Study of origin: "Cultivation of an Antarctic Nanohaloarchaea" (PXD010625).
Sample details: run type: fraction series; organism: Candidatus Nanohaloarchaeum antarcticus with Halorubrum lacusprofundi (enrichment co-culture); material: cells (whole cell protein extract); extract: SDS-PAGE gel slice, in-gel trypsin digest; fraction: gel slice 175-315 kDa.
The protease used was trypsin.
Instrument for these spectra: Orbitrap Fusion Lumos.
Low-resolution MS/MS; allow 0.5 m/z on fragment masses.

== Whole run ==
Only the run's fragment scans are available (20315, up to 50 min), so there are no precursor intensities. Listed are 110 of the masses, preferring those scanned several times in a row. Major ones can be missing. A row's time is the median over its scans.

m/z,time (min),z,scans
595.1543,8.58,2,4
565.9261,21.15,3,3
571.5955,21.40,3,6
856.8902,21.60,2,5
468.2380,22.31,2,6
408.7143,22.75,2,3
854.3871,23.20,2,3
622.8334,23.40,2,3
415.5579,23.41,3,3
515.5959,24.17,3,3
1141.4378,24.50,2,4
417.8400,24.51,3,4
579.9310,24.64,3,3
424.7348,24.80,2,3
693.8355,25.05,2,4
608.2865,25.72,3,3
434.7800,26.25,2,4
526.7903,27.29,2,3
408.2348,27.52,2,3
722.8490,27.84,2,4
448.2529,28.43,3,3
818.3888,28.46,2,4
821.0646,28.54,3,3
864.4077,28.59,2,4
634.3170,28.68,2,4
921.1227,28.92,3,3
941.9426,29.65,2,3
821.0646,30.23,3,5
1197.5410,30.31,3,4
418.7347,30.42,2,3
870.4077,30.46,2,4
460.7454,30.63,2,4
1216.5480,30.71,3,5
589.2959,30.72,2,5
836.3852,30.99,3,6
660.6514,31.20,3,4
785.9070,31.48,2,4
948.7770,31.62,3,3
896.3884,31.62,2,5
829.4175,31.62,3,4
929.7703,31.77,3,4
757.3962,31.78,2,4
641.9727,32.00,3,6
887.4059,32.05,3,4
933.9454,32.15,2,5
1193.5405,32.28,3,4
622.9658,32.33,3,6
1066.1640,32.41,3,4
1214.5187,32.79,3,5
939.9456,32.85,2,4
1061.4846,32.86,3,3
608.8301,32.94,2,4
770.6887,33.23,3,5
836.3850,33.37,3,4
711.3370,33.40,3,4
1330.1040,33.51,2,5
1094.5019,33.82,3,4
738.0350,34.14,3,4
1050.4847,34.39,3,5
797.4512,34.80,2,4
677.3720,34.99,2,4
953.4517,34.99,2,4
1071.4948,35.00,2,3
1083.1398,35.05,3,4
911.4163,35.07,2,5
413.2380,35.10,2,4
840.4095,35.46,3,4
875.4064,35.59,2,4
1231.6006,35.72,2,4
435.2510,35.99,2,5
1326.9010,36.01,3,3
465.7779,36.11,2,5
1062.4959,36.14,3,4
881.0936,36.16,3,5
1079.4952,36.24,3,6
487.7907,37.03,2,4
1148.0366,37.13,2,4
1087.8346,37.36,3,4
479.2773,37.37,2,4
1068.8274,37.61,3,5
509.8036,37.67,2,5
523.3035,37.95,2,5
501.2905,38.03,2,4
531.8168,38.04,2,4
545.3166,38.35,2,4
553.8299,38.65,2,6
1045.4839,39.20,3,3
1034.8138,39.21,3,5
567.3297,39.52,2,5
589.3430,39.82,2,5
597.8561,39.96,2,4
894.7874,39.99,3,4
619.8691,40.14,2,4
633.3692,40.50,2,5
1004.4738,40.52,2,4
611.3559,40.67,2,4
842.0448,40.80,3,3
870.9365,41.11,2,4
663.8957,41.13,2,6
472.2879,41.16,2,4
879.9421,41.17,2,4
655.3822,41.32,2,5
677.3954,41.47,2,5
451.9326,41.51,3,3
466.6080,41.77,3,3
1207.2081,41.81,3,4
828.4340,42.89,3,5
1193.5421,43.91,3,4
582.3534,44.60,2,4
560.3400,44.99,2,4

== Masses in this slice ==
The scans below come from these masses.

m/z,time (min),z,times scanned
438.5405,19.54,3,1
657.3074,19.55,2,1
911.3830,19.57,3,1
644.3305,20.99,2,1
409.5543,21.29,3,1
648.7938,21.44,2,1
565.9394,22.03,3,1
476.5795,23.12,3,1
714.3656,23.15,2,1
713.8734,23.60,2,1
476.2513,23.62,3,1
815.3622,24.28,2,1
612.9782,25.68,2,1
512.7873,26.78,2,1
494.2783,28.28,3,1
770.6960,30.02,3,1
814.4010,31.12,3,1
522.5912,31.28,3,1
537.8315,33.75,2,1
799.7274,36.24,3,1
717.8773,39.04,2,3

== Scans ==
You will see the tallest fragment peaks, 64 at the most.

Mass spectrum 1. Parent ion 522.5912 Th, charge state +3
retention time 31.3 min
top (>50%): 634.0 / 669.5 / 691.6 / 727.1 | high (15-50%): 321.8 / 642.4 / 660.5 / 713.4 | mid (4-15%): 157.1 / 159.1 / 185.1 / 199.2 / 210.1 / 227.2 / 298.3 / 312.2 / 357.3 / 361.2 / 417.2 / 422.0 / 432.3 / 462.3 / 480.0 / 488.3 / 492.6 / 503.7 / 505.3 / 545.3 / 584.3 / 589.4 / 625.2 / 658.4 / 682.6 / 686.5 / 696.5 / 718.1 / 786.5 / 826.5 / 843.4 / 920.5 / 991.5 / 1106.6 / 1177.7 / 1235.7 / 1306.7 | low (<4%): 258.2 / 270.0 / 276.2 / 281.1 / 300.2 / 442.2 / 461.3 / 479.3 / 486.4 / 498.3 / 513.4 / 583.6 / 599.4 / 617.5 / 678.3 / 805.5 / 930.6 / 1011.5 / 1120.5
Match: LADVRGEFSEWEK [99%]
Peak annotations: y12^2 = 727.1 | y11^2 = 691.6 | y10^2 = 634.0 | a7 = 713.4 | y5-18 = 660.5 | b9^2 = 488.3 | a2 = 157.1 | y3 = 462.3 | b2 = 185.1 | imm(W) = 159.1 | y2 = 276.2 | b3 = 300.2 | y5 = 678.3 | y2-18 = 258.2 | y8 = 1011.5

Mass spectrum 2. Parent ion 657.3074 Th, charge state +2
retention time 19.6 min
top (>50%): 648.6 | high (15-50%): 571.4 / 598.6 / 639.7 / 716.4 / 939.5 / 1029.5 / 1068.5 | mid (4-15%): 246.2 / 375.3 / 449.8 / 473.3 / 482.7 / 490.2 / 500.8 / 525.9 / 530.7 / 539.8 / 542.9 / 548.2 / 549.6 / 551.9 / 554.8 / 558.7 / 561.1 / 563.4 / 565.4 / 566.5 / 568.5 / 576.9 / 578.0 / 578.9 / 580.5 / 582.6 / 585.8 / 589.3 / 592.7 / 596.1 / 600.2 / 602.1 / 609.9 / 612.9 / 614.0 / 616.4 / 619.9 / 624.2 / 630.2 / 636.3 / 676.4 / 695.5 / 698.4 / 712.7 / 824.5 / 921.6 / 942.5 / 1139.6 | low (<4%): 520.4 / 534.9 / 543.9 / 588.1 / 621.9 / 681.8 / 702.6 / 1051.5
Match: QRSPEPEDEAR [99%]
Peak annotations: precursor-18^2 = 648.6 | b8 = 939.5 | b9 = 1068.5 | y9 = 1029.5 | y6 = 716.4 | y8 = 942.5 | y3 = 375.3 | y2 = 246.2 | b10 = 1139.6 | b6 = 695.5 | y4 = 490.2 | b7 = 824.5 | y6-18 = 698.4 | b8-18 = 921.6 | y4-17 = 473.3 | b9-17 = 1051.5

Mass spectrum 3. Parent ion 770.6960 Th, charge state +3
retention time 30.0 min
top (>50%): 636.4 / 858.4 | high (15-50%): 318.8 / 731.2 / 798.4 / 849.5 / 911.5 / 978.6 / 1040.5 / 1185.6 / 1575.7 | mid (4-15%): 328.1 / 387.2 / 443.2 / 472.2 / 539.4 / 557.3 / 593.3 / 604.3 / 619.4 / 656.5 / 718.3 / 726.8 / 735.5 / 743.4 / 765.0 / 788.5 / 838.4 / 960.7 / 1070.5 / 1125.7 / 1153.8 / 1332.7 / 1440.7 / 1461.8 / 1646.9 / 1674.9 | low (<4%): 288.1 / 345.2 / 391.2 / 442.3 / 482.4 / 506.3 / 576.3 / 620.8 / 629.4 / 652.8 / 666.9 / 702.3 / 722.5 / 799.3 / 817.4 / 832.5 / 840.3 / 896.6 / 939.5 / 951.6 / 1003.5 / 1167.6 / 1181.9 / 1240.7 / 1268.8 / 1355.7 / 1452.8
Match: DRGIDVSDPDDFENVPGHGIR [98%]
Peak annotations: y6 = 636.4 | b8 = 858.4 | b11 = 1185.6 | y8 = 849.5 | b14 = 1575.7 | y6^2 = 318.8 | y9 = 978.6 | b13^2 = 731.2 | b10 = 1070.5 | b7 = 743.4 | b13 = 1461.8 | b5 = 557.3 | b6 = 656.5 | b12 = 1332.7 | precursor-18^3 = 765.0 | y10 = 1125.7 | y7 = 735.5 | b15 = 1674.9 | y5 = 539.4 | b11^2 = 593.3 | b14^2 = 788.5 | y6-17 = 619.4 | y9-18 = 960.7 | b12^2 = 666.9 | y13 = 1452.8 | y12 = 1355.7 | y11 = 1240.7 | y4 = 482.4 | b4 = 442.3 | y3 = 345.2 | b11-18 = 1167.6 | y8-17 = 832.5

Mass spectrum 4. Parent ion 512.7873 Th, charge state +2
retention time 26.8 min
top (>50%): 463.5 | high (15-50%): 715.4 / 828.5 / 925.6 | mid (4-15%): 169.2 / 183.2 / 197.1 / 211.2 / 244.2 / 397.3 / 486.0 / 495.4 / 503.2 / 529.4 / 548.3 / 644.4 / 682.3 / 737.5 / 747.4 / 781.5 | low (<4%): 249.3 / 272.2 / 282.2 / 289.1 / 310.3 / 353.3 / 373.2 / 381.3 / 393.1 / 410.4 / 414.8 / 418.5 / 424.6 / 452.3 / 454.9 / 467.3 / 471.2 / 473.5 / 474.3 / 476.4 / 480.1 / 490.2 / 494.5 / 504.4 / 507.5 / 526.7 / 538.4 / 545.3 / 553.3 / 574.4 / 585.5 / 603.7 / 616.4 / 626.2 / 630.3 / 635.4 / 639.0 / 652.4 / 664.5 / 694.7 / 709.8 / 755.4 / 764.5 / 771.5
Match: VPLADGVEPK [99%]
Peak annotations: y9^2 = 463.5 | y7 = 715.4 | y8 = 828.5 | y9 = 925.6 | y2 = 244.2 | y6 = 644.4 | y5 = 529.4 | b2 = 197.1 | b8 = 781.5 | a2 = 169.2 | b3 = 310.3 | a3 = 282.2 | b4 = 381.3 | b6 = 553.3 | y8^2 = 414.8 | y3 = 373.2 | b7 = 652.4

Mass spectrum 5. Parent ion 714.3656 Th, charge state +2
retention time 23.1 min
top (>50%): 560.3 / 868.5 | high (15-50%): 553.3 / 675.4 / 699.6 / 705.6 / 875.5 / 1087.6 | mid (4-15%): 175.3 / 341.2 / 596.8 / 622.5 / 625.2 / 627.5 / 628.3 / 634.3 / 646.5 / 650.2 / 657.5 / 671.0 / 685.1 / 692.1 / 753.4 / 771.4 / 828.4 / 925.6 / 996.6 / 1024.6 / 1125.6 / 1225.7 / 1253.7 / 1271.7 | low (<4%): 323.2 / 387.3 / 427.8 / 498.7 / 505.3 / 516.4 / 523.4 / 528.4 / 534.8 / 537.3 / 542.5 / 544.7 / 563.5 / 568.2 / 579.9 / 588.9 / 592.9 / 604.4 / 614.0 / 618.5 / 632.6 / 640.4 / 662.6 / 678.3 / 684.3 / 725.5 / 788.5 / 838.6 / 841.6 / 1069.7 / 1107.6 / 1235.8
Match: SPRPDSLN(+0.98)GVTQR [99%]
Peak annotations: b8 = 868.5 | y5 = 560.3 | y8 = 875.5 | y10 = 1087.6 | precursor-18^2 = 705.6 | b5 = 553.3 | y6 = 675.4 | y11^2 = 622.5 | b12 = 1253.7 | b12^2 = 627.5 | y7-17 = 771.4 | b10 = 1024.6 | b7 = 753.4 | b3 = 341.2 | b11 = 1125.6 | y12^2 = 671.0 | a10 = 996.6 | y1 = 175.3 | a7 = 725.5 | b6 = 640.4 | y3-17 = 387.3 | b11-18 = 1107.6 | y7 = 788.5 | b3-18 = 323.2

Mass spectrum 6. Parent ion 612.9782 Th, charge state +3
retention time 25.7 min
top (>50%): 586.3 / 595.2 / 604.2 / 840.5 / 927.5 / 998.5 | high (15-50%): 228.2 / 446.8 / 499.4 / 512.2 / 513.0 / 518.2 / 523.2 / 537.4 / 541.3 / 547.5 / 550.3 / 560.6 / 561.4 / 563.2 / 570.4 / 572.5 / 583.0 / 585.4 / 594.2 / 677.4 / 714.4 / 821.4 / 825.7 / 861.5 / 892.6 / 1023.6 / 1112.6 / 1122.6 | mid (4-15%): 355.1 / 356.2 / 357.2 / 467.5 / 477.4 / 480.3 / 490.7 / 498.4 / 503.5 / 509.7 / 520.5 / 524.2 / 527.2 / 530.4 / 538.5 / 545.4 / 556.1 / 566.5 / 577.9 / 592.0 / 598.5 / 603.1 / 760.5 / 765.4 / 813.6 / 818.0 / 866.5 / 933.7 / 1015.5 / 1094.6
Match: LHREDGIAMVQPENAR selected as M+1 [70%]; or another sequence or form [30%]
Peak annotations: y9-17 = 998.5 | y5 = 586.3 | y8-17 = 927.5 | b8 = 892.6 | b9 = 1023.6 | y6 = 714.4 | b7 = 821.4 | b8^2 = 446.8 | y2-18 = 228.2 | b10 = 1122.6 | b9-18^2 = 503.5 | y7 = 813.6 | y9 = 1015.5

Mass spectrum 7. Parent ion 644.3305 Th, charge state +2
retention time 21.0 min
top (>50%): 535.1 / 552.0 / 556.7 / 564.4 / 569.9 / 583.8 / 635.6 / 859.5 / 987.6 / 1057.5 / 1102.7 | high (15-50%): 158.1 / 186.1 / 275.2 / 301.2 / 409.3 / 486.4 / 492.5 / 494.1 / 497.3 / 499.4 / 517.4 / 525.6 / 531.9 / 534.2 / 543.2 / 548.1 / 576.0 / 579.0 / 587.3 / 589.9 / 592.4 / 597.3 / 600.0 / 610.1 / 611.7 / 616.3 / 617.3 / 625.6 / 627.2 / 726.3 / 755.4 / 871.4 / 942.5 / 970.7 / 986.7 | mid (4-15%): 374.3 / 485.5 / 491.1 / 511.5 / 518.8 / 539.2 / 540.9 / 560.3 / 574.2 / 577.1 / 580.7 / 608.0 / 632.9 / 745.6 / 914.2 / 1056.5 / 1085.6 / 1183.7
Match: NADQNEELVKK [80%]; or NADQNEEIVKK [20%]
Peak annotations (top candidate): y9 = 1102.7 | precursor-18^2 = 635.6 | y9^2 = 552.0 | y7 = 859.5 | y8 = 987.6 | y10^2 = 587.3 | b5 = 543.2 | y5 = 616.3 | y2 = 275.2 | a2 = 158.1 | b2 = 186.1 | b3 = 301.2 | y6 = 745.6 | y3 = 374.3 | y9-17 = 1085.6

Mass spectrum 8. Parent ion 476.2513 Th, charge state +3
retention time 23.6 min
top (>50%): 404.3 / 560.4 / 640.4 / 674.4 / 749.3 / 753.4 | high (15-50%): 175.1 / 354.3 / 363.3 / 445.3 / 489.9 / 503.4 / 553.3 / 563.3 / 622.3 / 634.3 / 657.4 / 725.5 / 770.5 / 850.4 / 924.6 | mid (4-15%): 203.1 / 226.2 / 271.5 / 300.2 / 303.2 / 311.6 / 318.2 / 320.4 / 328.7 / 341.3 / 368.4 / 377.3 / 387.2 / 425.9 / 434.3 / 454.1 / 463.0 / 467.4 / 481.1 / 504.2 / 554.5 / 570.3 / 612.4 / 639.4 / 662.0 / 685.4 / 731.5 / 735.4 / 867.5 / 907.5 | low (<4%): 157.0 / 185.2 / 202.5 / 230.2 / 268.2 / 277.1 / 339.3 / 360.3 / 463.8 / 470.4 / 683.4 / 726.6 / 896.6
Relative to scan 5, this peptide measures about 0.98 Da lighter. The peaks in common include that scan's b3, b5, b6, b7, y1 and y5.
Match: SPRPDSLNGVTQR [99%]
Peak annotations: b6 = 640.4 | y3 = 404.3 | y6 = 674.4 | y5 = 560.4 | b7 = 753.4 | b9 = 924.6 | y6-17 = 657.4 | b5 = 553.3 | b11^2 = 563.3 | a7 = 725.5 | y4 = 503.4 | y7-17 = 770.5 | b8-17 = 850.4 | y1 = 175.1 | b7^2 = 377.3 | b8 = 867.5 | y2 = 303.2 | y3-17 = 387.2 | b3 = 341.3 | b5 13C = 554.5 | b7-18 = 735.4 | b9-17 = 907.5 | b8^2 = 434.3 | y4 13C = 504.2 | b2 = 185.2

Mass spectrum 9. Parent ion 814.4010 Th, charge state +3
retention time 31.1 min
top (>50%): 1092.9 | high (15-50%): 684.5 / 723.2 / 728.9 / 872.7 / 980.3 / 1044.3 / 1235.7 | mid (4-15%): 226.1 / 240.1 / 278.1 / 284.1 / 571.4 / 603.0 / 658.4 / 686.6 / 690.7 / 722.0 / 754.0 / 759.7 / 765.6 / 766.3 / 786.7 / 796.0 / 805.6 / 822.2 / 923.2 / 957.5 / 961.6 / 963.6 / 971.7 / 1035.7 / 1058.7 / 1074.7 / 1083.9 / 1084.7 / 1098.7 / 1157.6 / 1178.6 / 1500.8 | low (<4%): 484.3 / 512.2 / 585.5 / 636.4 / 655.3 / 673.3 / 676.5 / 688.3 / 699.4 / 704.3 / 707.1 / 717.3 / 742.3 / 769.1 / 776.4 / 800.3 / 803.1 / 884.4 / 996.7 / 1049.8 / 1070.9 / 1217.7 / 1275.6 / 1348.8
Match: (+42.01)-SQPQNTTAEATEGREDPILSVR [99%]
Peak annotations: y20^2 = 1092.9 | y18^2 = 980.3 | y20^3 = 728.9 | y6 = 684.5 | y16^2 = 872.7 | y19^2 = 1044.3 | y17^2 = 923.2 | y15^2 or b15^2 = 822.2 | y9 or b20^2 = 1084.7 | y14^2 = 786.7 | y21-18^3 = 765.6 | y13^2 = 722.0 | b2-18 = 240.1 | y10^2 = 571.4 | y12^2 = 686.6

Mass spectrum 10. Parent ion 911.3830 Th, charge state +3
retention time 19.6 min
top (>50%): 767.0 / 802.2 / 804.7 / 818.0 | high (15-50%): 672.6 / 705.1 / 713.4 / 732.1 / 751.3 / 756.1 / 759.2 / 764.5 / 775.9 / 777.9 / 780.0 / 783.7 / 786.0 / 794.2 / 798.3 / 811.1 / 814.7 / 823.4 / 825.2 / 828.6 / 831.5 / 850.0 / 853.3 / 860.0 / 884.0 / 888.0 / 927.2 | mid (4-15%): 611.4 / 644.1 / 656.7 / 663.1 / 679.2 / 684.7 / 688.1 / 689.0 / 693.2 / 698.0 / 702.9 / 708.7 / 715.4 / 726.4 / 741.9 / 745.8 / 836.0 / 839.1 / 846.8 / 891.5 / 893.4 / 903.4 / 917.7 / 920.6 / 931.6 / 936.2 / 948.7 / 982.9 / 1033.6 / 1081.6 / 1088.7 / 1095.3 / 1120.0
Match: no confident match

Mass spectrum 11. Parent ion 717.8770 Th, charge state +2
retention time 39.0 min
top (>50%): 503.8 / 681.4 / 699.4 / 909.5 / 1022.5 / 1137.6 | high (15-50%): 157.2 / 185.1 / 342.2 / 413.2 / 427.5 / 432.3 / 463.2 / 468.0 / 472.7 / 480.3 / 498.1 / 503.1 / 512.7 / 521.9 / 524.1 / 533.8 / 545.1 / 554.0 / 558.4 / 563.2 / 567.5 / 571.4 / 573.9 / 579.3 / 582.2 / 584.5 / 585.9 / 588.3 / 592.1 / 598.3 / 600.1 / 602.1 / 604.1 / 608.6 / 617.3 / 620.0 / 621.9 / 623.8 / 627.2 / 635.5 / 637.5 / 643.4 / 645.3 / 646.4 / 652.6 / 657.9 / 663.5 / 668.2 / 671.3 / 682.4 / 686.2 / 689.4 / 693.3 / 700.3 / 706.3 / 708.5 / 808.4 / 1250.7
Match: ALLDLTDNFIDGK [99%]
Peak annotations: y10 = 1137.6 | y8 = 909.5 | y9 = 1022.5 | y11 = 1250.7 | y7 = 808.4 | y5 = 579.3 | b4 = 413.2 | y6 = 693.3 | b2 = 185.1 | a2 = 157.2 | y4 = 432.3

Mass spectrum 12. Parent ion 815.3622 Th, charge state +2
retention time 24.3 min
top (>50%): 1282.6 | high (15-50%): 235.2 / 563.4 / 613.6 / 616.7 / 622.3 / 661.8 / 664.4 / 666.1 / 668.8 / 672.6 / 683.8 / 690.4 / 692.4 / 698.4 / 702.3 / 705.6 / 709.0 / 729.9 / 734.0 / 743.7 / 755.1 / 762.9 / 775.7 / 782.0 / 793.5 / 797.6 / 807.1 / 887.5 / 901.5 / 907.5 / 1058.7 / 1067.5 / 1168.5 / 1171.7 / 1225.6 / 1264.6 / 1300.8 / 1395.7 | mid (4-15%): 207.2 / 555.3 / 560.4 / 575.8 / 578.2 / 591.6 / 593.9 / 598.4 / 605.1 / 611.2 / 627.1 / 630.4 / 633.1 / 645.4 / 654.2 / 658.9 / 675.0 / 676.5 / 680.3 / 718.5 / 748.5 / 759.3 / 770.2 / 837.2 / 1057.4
Match: AYLGGTC(+57.02)NETETSAR [99%]
Peak annotations: y12 = 1282.6 | y9 = 1067.5 | y11 = 1225.6 | y13 = 1395.7 | y8 = 907.5 | y7 = 793.5 | y6 = 664.4 | y10 = 1168.5 | y13^2 = 698.4 | b2 = 235.2 | y11^2 = 613.6 | y12-18 = 1264.6 | y5 or b6 = 563.4 | a2 = 207.2

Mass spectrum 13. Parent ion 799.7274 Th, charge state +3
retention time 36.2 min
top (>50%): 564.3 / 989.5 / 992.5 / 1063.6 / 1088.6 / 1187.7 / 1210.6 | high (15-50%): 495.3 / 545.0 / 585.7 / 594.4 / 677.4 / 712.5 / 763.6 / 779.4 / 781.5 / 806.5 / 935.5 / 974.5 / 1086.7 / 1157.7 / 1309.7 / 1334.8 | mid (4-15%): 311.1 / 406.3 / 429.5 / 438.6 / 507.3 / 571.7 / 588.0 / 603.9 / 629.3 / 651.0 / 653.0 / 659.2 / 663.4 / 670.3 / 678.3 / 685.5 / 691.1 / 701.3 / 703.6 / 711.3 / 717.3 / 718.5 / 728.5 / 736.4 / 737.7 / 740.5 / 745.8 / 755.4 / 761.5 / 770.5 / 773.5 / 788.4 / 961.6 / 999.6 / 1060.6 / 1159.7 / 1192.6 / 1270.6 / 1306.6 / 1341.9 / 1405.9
Match: YRENDTPLVVFAGEELGTGSSR [99%]
Peak annotations: y10 = 992.5 | b9 = 1088.6 | b8 = 989.5 | b10 = 1187.7 | y12 = 1210.6 | y11 = 1063.6 | y6 = 564.3 | b9^2 = 545.0 | y7 = 677.4 | y13 = 1309.7 | b8^2 = 495.3 | b6 = 779.4 | y8 = 806.5 | b11 = 1334.8 | b10^2 = 594.4 | y9 = 935.5 | y10-18 = 974.5 | y4 = 406.3 | a9 = 1060.6 | y15^2 = 761.5 | y5 = 507.3 | a10 = 1159.7 | b12^2 = 703.6 | b12 = 1405.9 | y12-18 = 1192.6 | a8 = 961.6 | y8-18 = 788.4

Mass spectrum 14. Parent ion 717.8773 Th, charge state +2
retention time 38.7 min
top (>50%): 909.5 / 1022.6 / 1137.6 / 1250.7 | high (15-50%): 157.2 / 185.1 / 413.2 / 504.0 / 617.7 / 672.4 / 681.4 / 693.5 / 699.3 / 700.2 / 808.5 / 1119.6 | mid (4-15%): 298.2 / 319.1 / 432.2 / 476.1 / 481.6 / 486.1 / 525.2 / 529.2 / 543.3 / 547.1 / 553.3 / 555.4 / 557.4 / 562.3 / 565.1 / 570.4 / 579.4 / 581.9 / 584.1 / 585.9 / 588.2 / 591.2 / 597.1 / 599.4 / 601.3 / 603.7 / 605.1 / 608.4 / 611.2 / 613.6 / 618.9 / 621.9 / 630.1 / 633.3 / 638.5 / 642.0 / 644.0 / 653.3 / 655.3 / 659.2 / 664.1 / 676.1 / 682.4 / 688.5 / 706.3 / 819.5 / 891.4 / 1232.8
Same precursor as scan 11 and at about the same time. The peaks in common include scan 11's y4, y5, y6, y7, y8, y9, y10 and y11.
Match: ALLDLTDNFIDGK [99%]
Peak annotations: y10 = 1137.6 | y8 = 909.5 | y11 = 1250.7 | y9 = 1022.6 | y7 = 808.5 | a2 = 157.2 | b2 = 185.1 | y6 = 693.5 | b4 = 413.2 | y3 = 319.1 | y4 = 432.2 | y5 = 579.4 | a6 = 599.4 | b3 = 298.2 | y5-17 = 562.3 | y8-18 = 891.4 | y11-18 = 1232.8

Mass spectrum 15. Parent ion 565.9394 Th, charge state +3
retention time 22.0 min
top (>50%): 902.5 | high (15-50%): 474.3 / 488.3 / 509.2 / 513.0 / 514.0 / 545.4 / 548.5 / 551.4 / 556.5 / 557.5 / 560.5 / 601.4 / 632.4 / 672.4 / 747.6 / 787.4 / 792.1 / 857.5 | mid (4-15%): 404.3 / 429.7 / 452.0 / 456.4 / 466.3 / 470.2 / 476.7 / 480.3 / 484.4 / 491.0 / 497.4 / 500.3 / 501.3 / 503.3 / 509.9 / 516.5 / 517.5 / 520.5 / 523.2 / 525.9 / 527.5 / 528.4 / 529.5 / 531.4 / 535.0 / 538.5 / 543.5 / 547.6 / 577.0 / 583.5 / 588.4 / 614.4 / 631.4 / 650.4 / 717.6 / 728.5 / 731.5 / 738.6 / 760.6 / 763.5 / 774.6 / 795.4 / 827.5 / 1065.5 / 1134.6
Match: LGPEM(+15.99)KSTGEVM(+15.99)GTAR [90%]
Peak annotations: y6-18 = 632.4 | y14^3 = 509.2 | y15^2 = 792.1 | y10^2 = 513.0 | b6 = 672.4 | y5 = 551.4 | y6 or y12^2 = 650.4 | y4 = 404.3 | y14^2 = 763.5 | y11^2 = 577.0 | y11-18 = 1134.6

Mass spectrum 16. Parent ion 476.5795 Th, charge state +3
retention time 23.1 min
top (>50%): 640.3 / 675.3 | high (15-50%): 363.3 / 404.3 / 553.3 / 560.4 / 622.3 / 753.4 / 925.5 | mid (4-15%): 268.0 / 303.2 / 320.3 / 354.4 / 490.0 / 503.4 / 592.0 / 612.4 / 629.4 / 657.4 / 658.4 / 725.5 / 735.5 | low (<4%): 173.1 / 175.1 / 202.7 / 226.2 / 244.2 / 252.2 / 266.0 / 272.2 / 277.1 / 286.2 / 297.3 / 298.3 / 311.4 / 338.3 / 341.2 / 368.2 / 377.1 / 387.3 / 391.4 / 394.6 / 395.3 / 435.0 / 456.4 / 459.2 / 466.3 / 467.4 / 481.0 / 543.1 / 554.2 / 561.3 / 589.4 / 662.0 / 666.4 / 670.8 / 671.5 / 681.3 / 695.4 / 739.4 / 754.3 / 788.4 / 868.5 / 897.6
The same neutral mass as scan 5, in a different charge state and at about the same time. Shared peaks include scan 5's b5, b6, b7, b8, y1, y5, y6 and y7.
Match: SPRPDSLN(+0.98)GVTQR [99%]
Peak annotations: y6 = 675.3 | b6 = 640.3 | y3 = 404.3 | y5 = 560.4 | y11^2 or b6-18 = 622.3 | b7 = 753.4 | b5 = 553.3 | b9 = 925.5 | y4 = 503.4 | a7 = 725.5 | y6-18 = 657.4 | y2 = 303.2 | y3-17 = 387.3 | b3 = 341.2 | y6^2 = 338.3 | y1 = 175.1 | b8 = 868.5 | y5 13C = 561.3 | y7 = 788.4 | b8^2 = 435.0 | b5 13C = 554.2 | y3^2 = 202.7 | y2-17 = 286.2 | b7 13C = 754.3

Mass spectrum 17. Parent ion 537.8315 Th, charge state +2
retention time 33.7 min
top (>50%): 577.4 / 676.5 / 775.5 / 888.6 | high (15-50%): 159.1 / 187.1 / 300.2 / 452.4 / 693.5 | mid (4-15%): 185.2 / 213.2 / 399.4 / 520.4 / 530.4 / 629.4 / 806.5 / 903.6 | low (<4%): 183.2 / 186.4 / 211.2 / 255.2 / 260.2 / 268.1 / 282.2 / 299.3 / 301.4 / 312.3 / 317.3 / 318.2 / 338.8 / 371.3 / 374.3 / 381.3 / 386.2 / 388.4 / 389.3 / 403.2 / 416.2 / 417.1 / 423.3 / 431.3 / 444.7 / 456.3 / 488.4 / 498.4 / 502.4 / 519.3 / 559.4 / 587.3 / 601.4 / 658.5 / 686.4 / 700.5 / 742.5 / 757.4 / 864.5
Match: SVIVVGPYLK [99%]
Peak annotations: y6 = 676.5 | y7 = 775.5 | y8 = 888.6 | y5 = 577.4 | b3 = 300.2 | a2 = 159.1 | b2 = 187.1 | y4 = 520.4 | b4 = 399.4 | y4-18 = 502.4 | a4 = 371.3 | y5-18 = 559.4 | y2 = 260.2

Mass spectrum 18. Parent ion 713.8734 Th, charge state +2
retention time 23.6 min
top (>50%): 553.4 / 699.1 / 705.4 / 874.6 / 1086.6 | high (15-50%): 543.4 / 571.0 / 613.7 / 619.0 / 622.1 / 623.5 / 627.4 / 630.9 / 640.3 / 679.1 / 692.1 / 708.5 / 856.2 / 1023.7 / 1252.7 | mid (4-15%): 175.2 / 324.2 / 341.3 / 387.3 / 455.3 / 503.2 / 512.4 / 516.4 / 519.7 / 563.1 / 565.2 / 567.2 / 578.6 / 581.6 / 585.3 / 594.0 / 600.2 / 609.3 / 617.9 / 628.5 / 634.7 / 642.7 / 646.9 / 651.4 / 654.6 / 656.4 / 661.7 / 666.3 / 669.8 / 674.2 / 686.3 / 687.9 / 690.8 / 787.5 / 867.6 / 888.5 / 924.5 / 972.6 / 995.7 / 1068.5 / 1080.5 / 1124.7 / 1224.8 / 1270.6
Same neutral mass as scan 8, at another charge and at about the same time. Shared peaks include that scan's b3, b5, b6, b8, b9, b11^2 and y1.
Match: SPRPDSLNGVTQR [99%]
Peak annotations: y8 = 874.6 | y10 = 1086.6 | b5 = 553.4 | b10 = 1023.7 | y11^2 = 622.1 | b12 = 1252.7 | y5-17 = 543.4 | b6 = 640.3 | b3 = 341.3 | b11 = 1124.7 | y1 = 175.2 | b11^2 = 563.1 | y11-18 or a12 = 1224.8 | b3-17 = 324.2 | b9 = 924.5 | y3-17 = 387.3 | y9-17 = 972.6 | y6-18 = 656.4 | b10^2 = 512.4 | b8 = 867.6 | y10-18 = 1068.5 | y7 = 787.5

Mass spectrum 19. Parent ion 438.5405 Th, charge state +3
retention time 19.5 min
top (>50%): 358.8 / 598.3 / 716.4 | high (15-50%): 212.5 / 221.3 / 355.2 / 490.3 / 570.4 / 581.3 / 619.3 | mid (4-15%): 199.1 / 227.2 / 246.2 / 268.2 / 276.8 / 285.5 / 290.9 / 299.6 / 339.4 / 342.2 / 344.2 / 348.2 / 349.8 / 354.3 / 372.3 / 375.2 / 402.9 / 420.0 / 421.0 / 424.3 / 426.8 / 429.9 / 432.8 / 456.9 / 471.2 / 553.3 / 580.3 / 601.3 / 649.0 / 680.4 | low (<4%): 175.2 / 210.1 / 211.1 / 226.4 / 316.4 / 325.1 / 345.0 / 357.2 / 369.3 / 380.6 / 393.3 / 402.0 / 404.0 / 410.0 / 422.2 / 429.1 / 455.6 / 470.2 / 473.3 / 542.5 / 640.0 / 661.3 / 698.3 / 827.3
The same neutral mass as scan 2, at another charge and at about the same time. Shared peaks include scan 2's y2, y3, y4 and y6.
Match: QRSPEPEDEAR [99%]
Peak annotations: y6 = 716.4 | b5 = 598.3 | y6^2 = 358.8 | y5 = 619.3 | y4 = 490.3 | b10^2 = 570.4 | b3-17 = 355.2 | b5-17 = 581.3 | b5-18^2 = 290.9 | y5-18 = 601.3 | y3 = 375.2 | b3 = 372.3 | y2 = 246.2 | b2-17 = 268.2 | b6^2 = 348.2 | b5-18 = 580.3 | y3-18 = 357.2 | y1 = 175.2 | b8^2 = 470.2

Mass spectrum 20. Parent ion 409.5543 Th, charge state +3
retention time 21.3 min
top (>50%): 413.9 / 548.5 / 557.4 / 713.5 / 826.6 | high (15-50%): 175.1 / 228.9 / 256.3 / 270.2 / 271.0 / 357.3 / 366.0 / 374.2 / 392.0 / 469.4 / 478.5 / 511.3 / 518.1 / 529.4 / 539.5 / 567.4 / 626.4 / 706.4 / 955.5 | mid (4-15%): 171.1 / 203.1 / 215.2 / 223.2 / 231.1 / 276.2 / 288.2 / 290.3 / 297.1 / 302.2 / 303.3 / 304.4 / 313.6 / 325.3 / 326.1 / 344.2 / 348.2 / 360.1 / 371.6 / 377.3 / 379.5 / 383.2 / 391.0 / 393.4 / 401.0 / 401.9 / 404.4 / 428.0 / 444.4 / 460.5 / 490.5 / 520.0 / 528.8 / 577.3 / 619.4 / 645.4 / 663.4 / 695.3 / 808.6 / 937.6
Match: LGTELSDHAKR [99%]
Peak annotations: y10^2 = 557.4 | y6 = 713.5 | y10-18^2 = 548.5 | y7 = 826.6 | y7^2 = 413.9 | y4 = 511.3 | y8^2 = 478.5 | y8-18^2 = 469.4 | y6^2 or y3-17 = 357.3 | y1 = 175.1 | y8 = 955.5 | y3 = 374.2 | y5 = 626.4 | y4^2 = 256.3 | y9^2 = 528.8 | y9-18^2 = 520.0 | b2 = 171.1 | y2 = 303.3 | y8-18 = 937.6 | b4-18 = 383.2

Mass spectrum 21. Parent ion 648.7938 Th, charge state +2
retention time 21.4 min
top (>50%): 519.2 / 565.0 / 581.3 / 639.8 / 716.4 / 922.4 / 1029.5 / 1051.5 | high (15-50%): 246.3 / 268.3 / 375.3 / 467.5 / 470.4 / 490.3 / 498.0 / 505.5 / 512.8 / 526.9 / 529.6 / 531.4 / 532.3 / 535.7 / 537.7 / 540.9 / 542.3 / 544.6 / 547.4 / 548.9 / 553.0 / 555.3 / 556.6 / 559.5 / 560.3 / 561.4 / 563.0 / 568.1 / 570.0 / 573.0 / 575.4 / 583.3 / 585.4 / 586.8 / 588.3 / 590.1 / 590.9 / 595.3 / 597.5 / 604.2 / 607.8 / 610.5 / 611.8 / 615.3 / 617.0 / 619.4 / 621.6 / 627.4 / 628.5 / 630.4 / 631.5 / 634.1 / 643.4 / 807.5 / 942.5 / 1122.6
Compared with scan 19, this peptide measures about 17.03 Da lighter. Recurring here: scan 19's y2, y3, y4, y5 and y6. Shifted by that mass: scan 19's b5 to 581.3.
Match: (-17.03)-QRSPEPEDEAR [99%]
Peak annotations: b8 = 922.4 | b9 = 1051.5 | y6 = 716.4 | precursor-18^2 = 639.8 | b5 = 581.3 | y9 = 1029.5 | y3 = 375.3 | y8 = 942.5 | y2 = 246.3 | y5 = 619.4 | b10 = 1122.6 | y4 = 490.3 | b2 = 268.3 | b7 = 807.5

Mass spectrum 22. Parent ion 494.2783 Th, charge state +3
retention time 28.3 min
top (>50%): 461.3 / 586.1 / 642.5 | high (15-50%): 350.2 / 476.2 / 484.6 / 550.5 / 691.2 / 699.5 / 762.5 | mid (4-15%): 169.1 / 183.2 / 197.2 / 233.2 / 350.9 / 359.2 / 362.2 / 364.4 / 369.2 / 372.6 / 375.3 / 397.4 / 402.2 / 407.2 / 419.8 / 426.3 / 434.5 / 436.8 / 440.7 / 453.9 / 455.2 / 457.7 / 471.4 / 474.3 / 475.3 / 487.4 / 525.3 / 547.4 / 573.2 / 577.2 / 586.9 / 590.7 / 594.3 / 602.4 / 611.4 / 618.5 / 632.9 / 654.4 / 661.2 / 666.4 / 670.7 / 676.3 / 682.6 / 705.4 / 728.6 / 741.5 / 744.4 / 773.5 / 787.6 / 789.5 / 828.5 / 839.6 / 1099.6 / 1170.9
Match: VPLADGVEPKDIAR selected as M+1 [99%]
Peak annotations: y13^3 = 461.3 | y12^2 = 642.5 | y11^2 = 586.1 | y13^2 = 691.2 | y6 = 699.5 | y10^2 = 550.5 | y6^2 = 350.2 | y7 = 828.5 | b2 = 197.2 | a2 = 169.1 | y3 = 359.2 | y4 = 474.3 | y10 = 1099.6 | a6 = 525.3 | y5 = 602.4

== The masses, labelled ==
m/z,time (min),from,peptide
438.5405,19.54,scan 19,QRSPEPEDEAR
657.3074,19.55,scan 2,QRSPEPEDEAR
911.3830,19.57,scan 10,no label
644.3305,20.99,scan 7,NADQNEELVKK (I or L uncertain)
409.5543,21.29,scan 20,LGTELSDHAKR
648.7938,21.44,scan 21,(-17.03)-QRSPEPEDEAR
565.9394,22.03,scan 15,LGPEM(+15.99)KSTGEVM(+15.99)GTAR
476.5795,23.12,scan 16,SPRPDSLN(+0.98)GVTQR
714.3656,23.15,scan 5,SPRPDSLN(+0.98)GVTQR
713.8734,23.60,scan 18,SPRPDSLNGVTQR
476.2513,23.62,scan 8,SPRPDSLNGVTQR
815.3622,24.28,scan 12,AYLGGTC(+57.02)NETETSAR
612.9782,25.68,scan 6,LHREDGIAMVQPENAR selected as M+1 (uncertain)
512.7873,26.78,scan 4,VPLADGVEPK
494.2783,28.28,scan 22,VPLADGVEPKDIAR selected as M+1
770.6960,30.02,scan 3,DRGIDVSDPDDFENVPGHGIR
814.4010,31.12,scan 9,(+42.01)-SQPQNTTAEATEGREDPILSVR
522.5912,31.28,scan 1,LADVRGEFSEWEK
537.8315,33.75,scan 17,SVIVVGPYLK
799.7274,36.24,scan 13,YRENDTPLVVFAGEELGTGSSR
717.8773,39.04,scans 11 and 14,ALLDLTDNFIDGK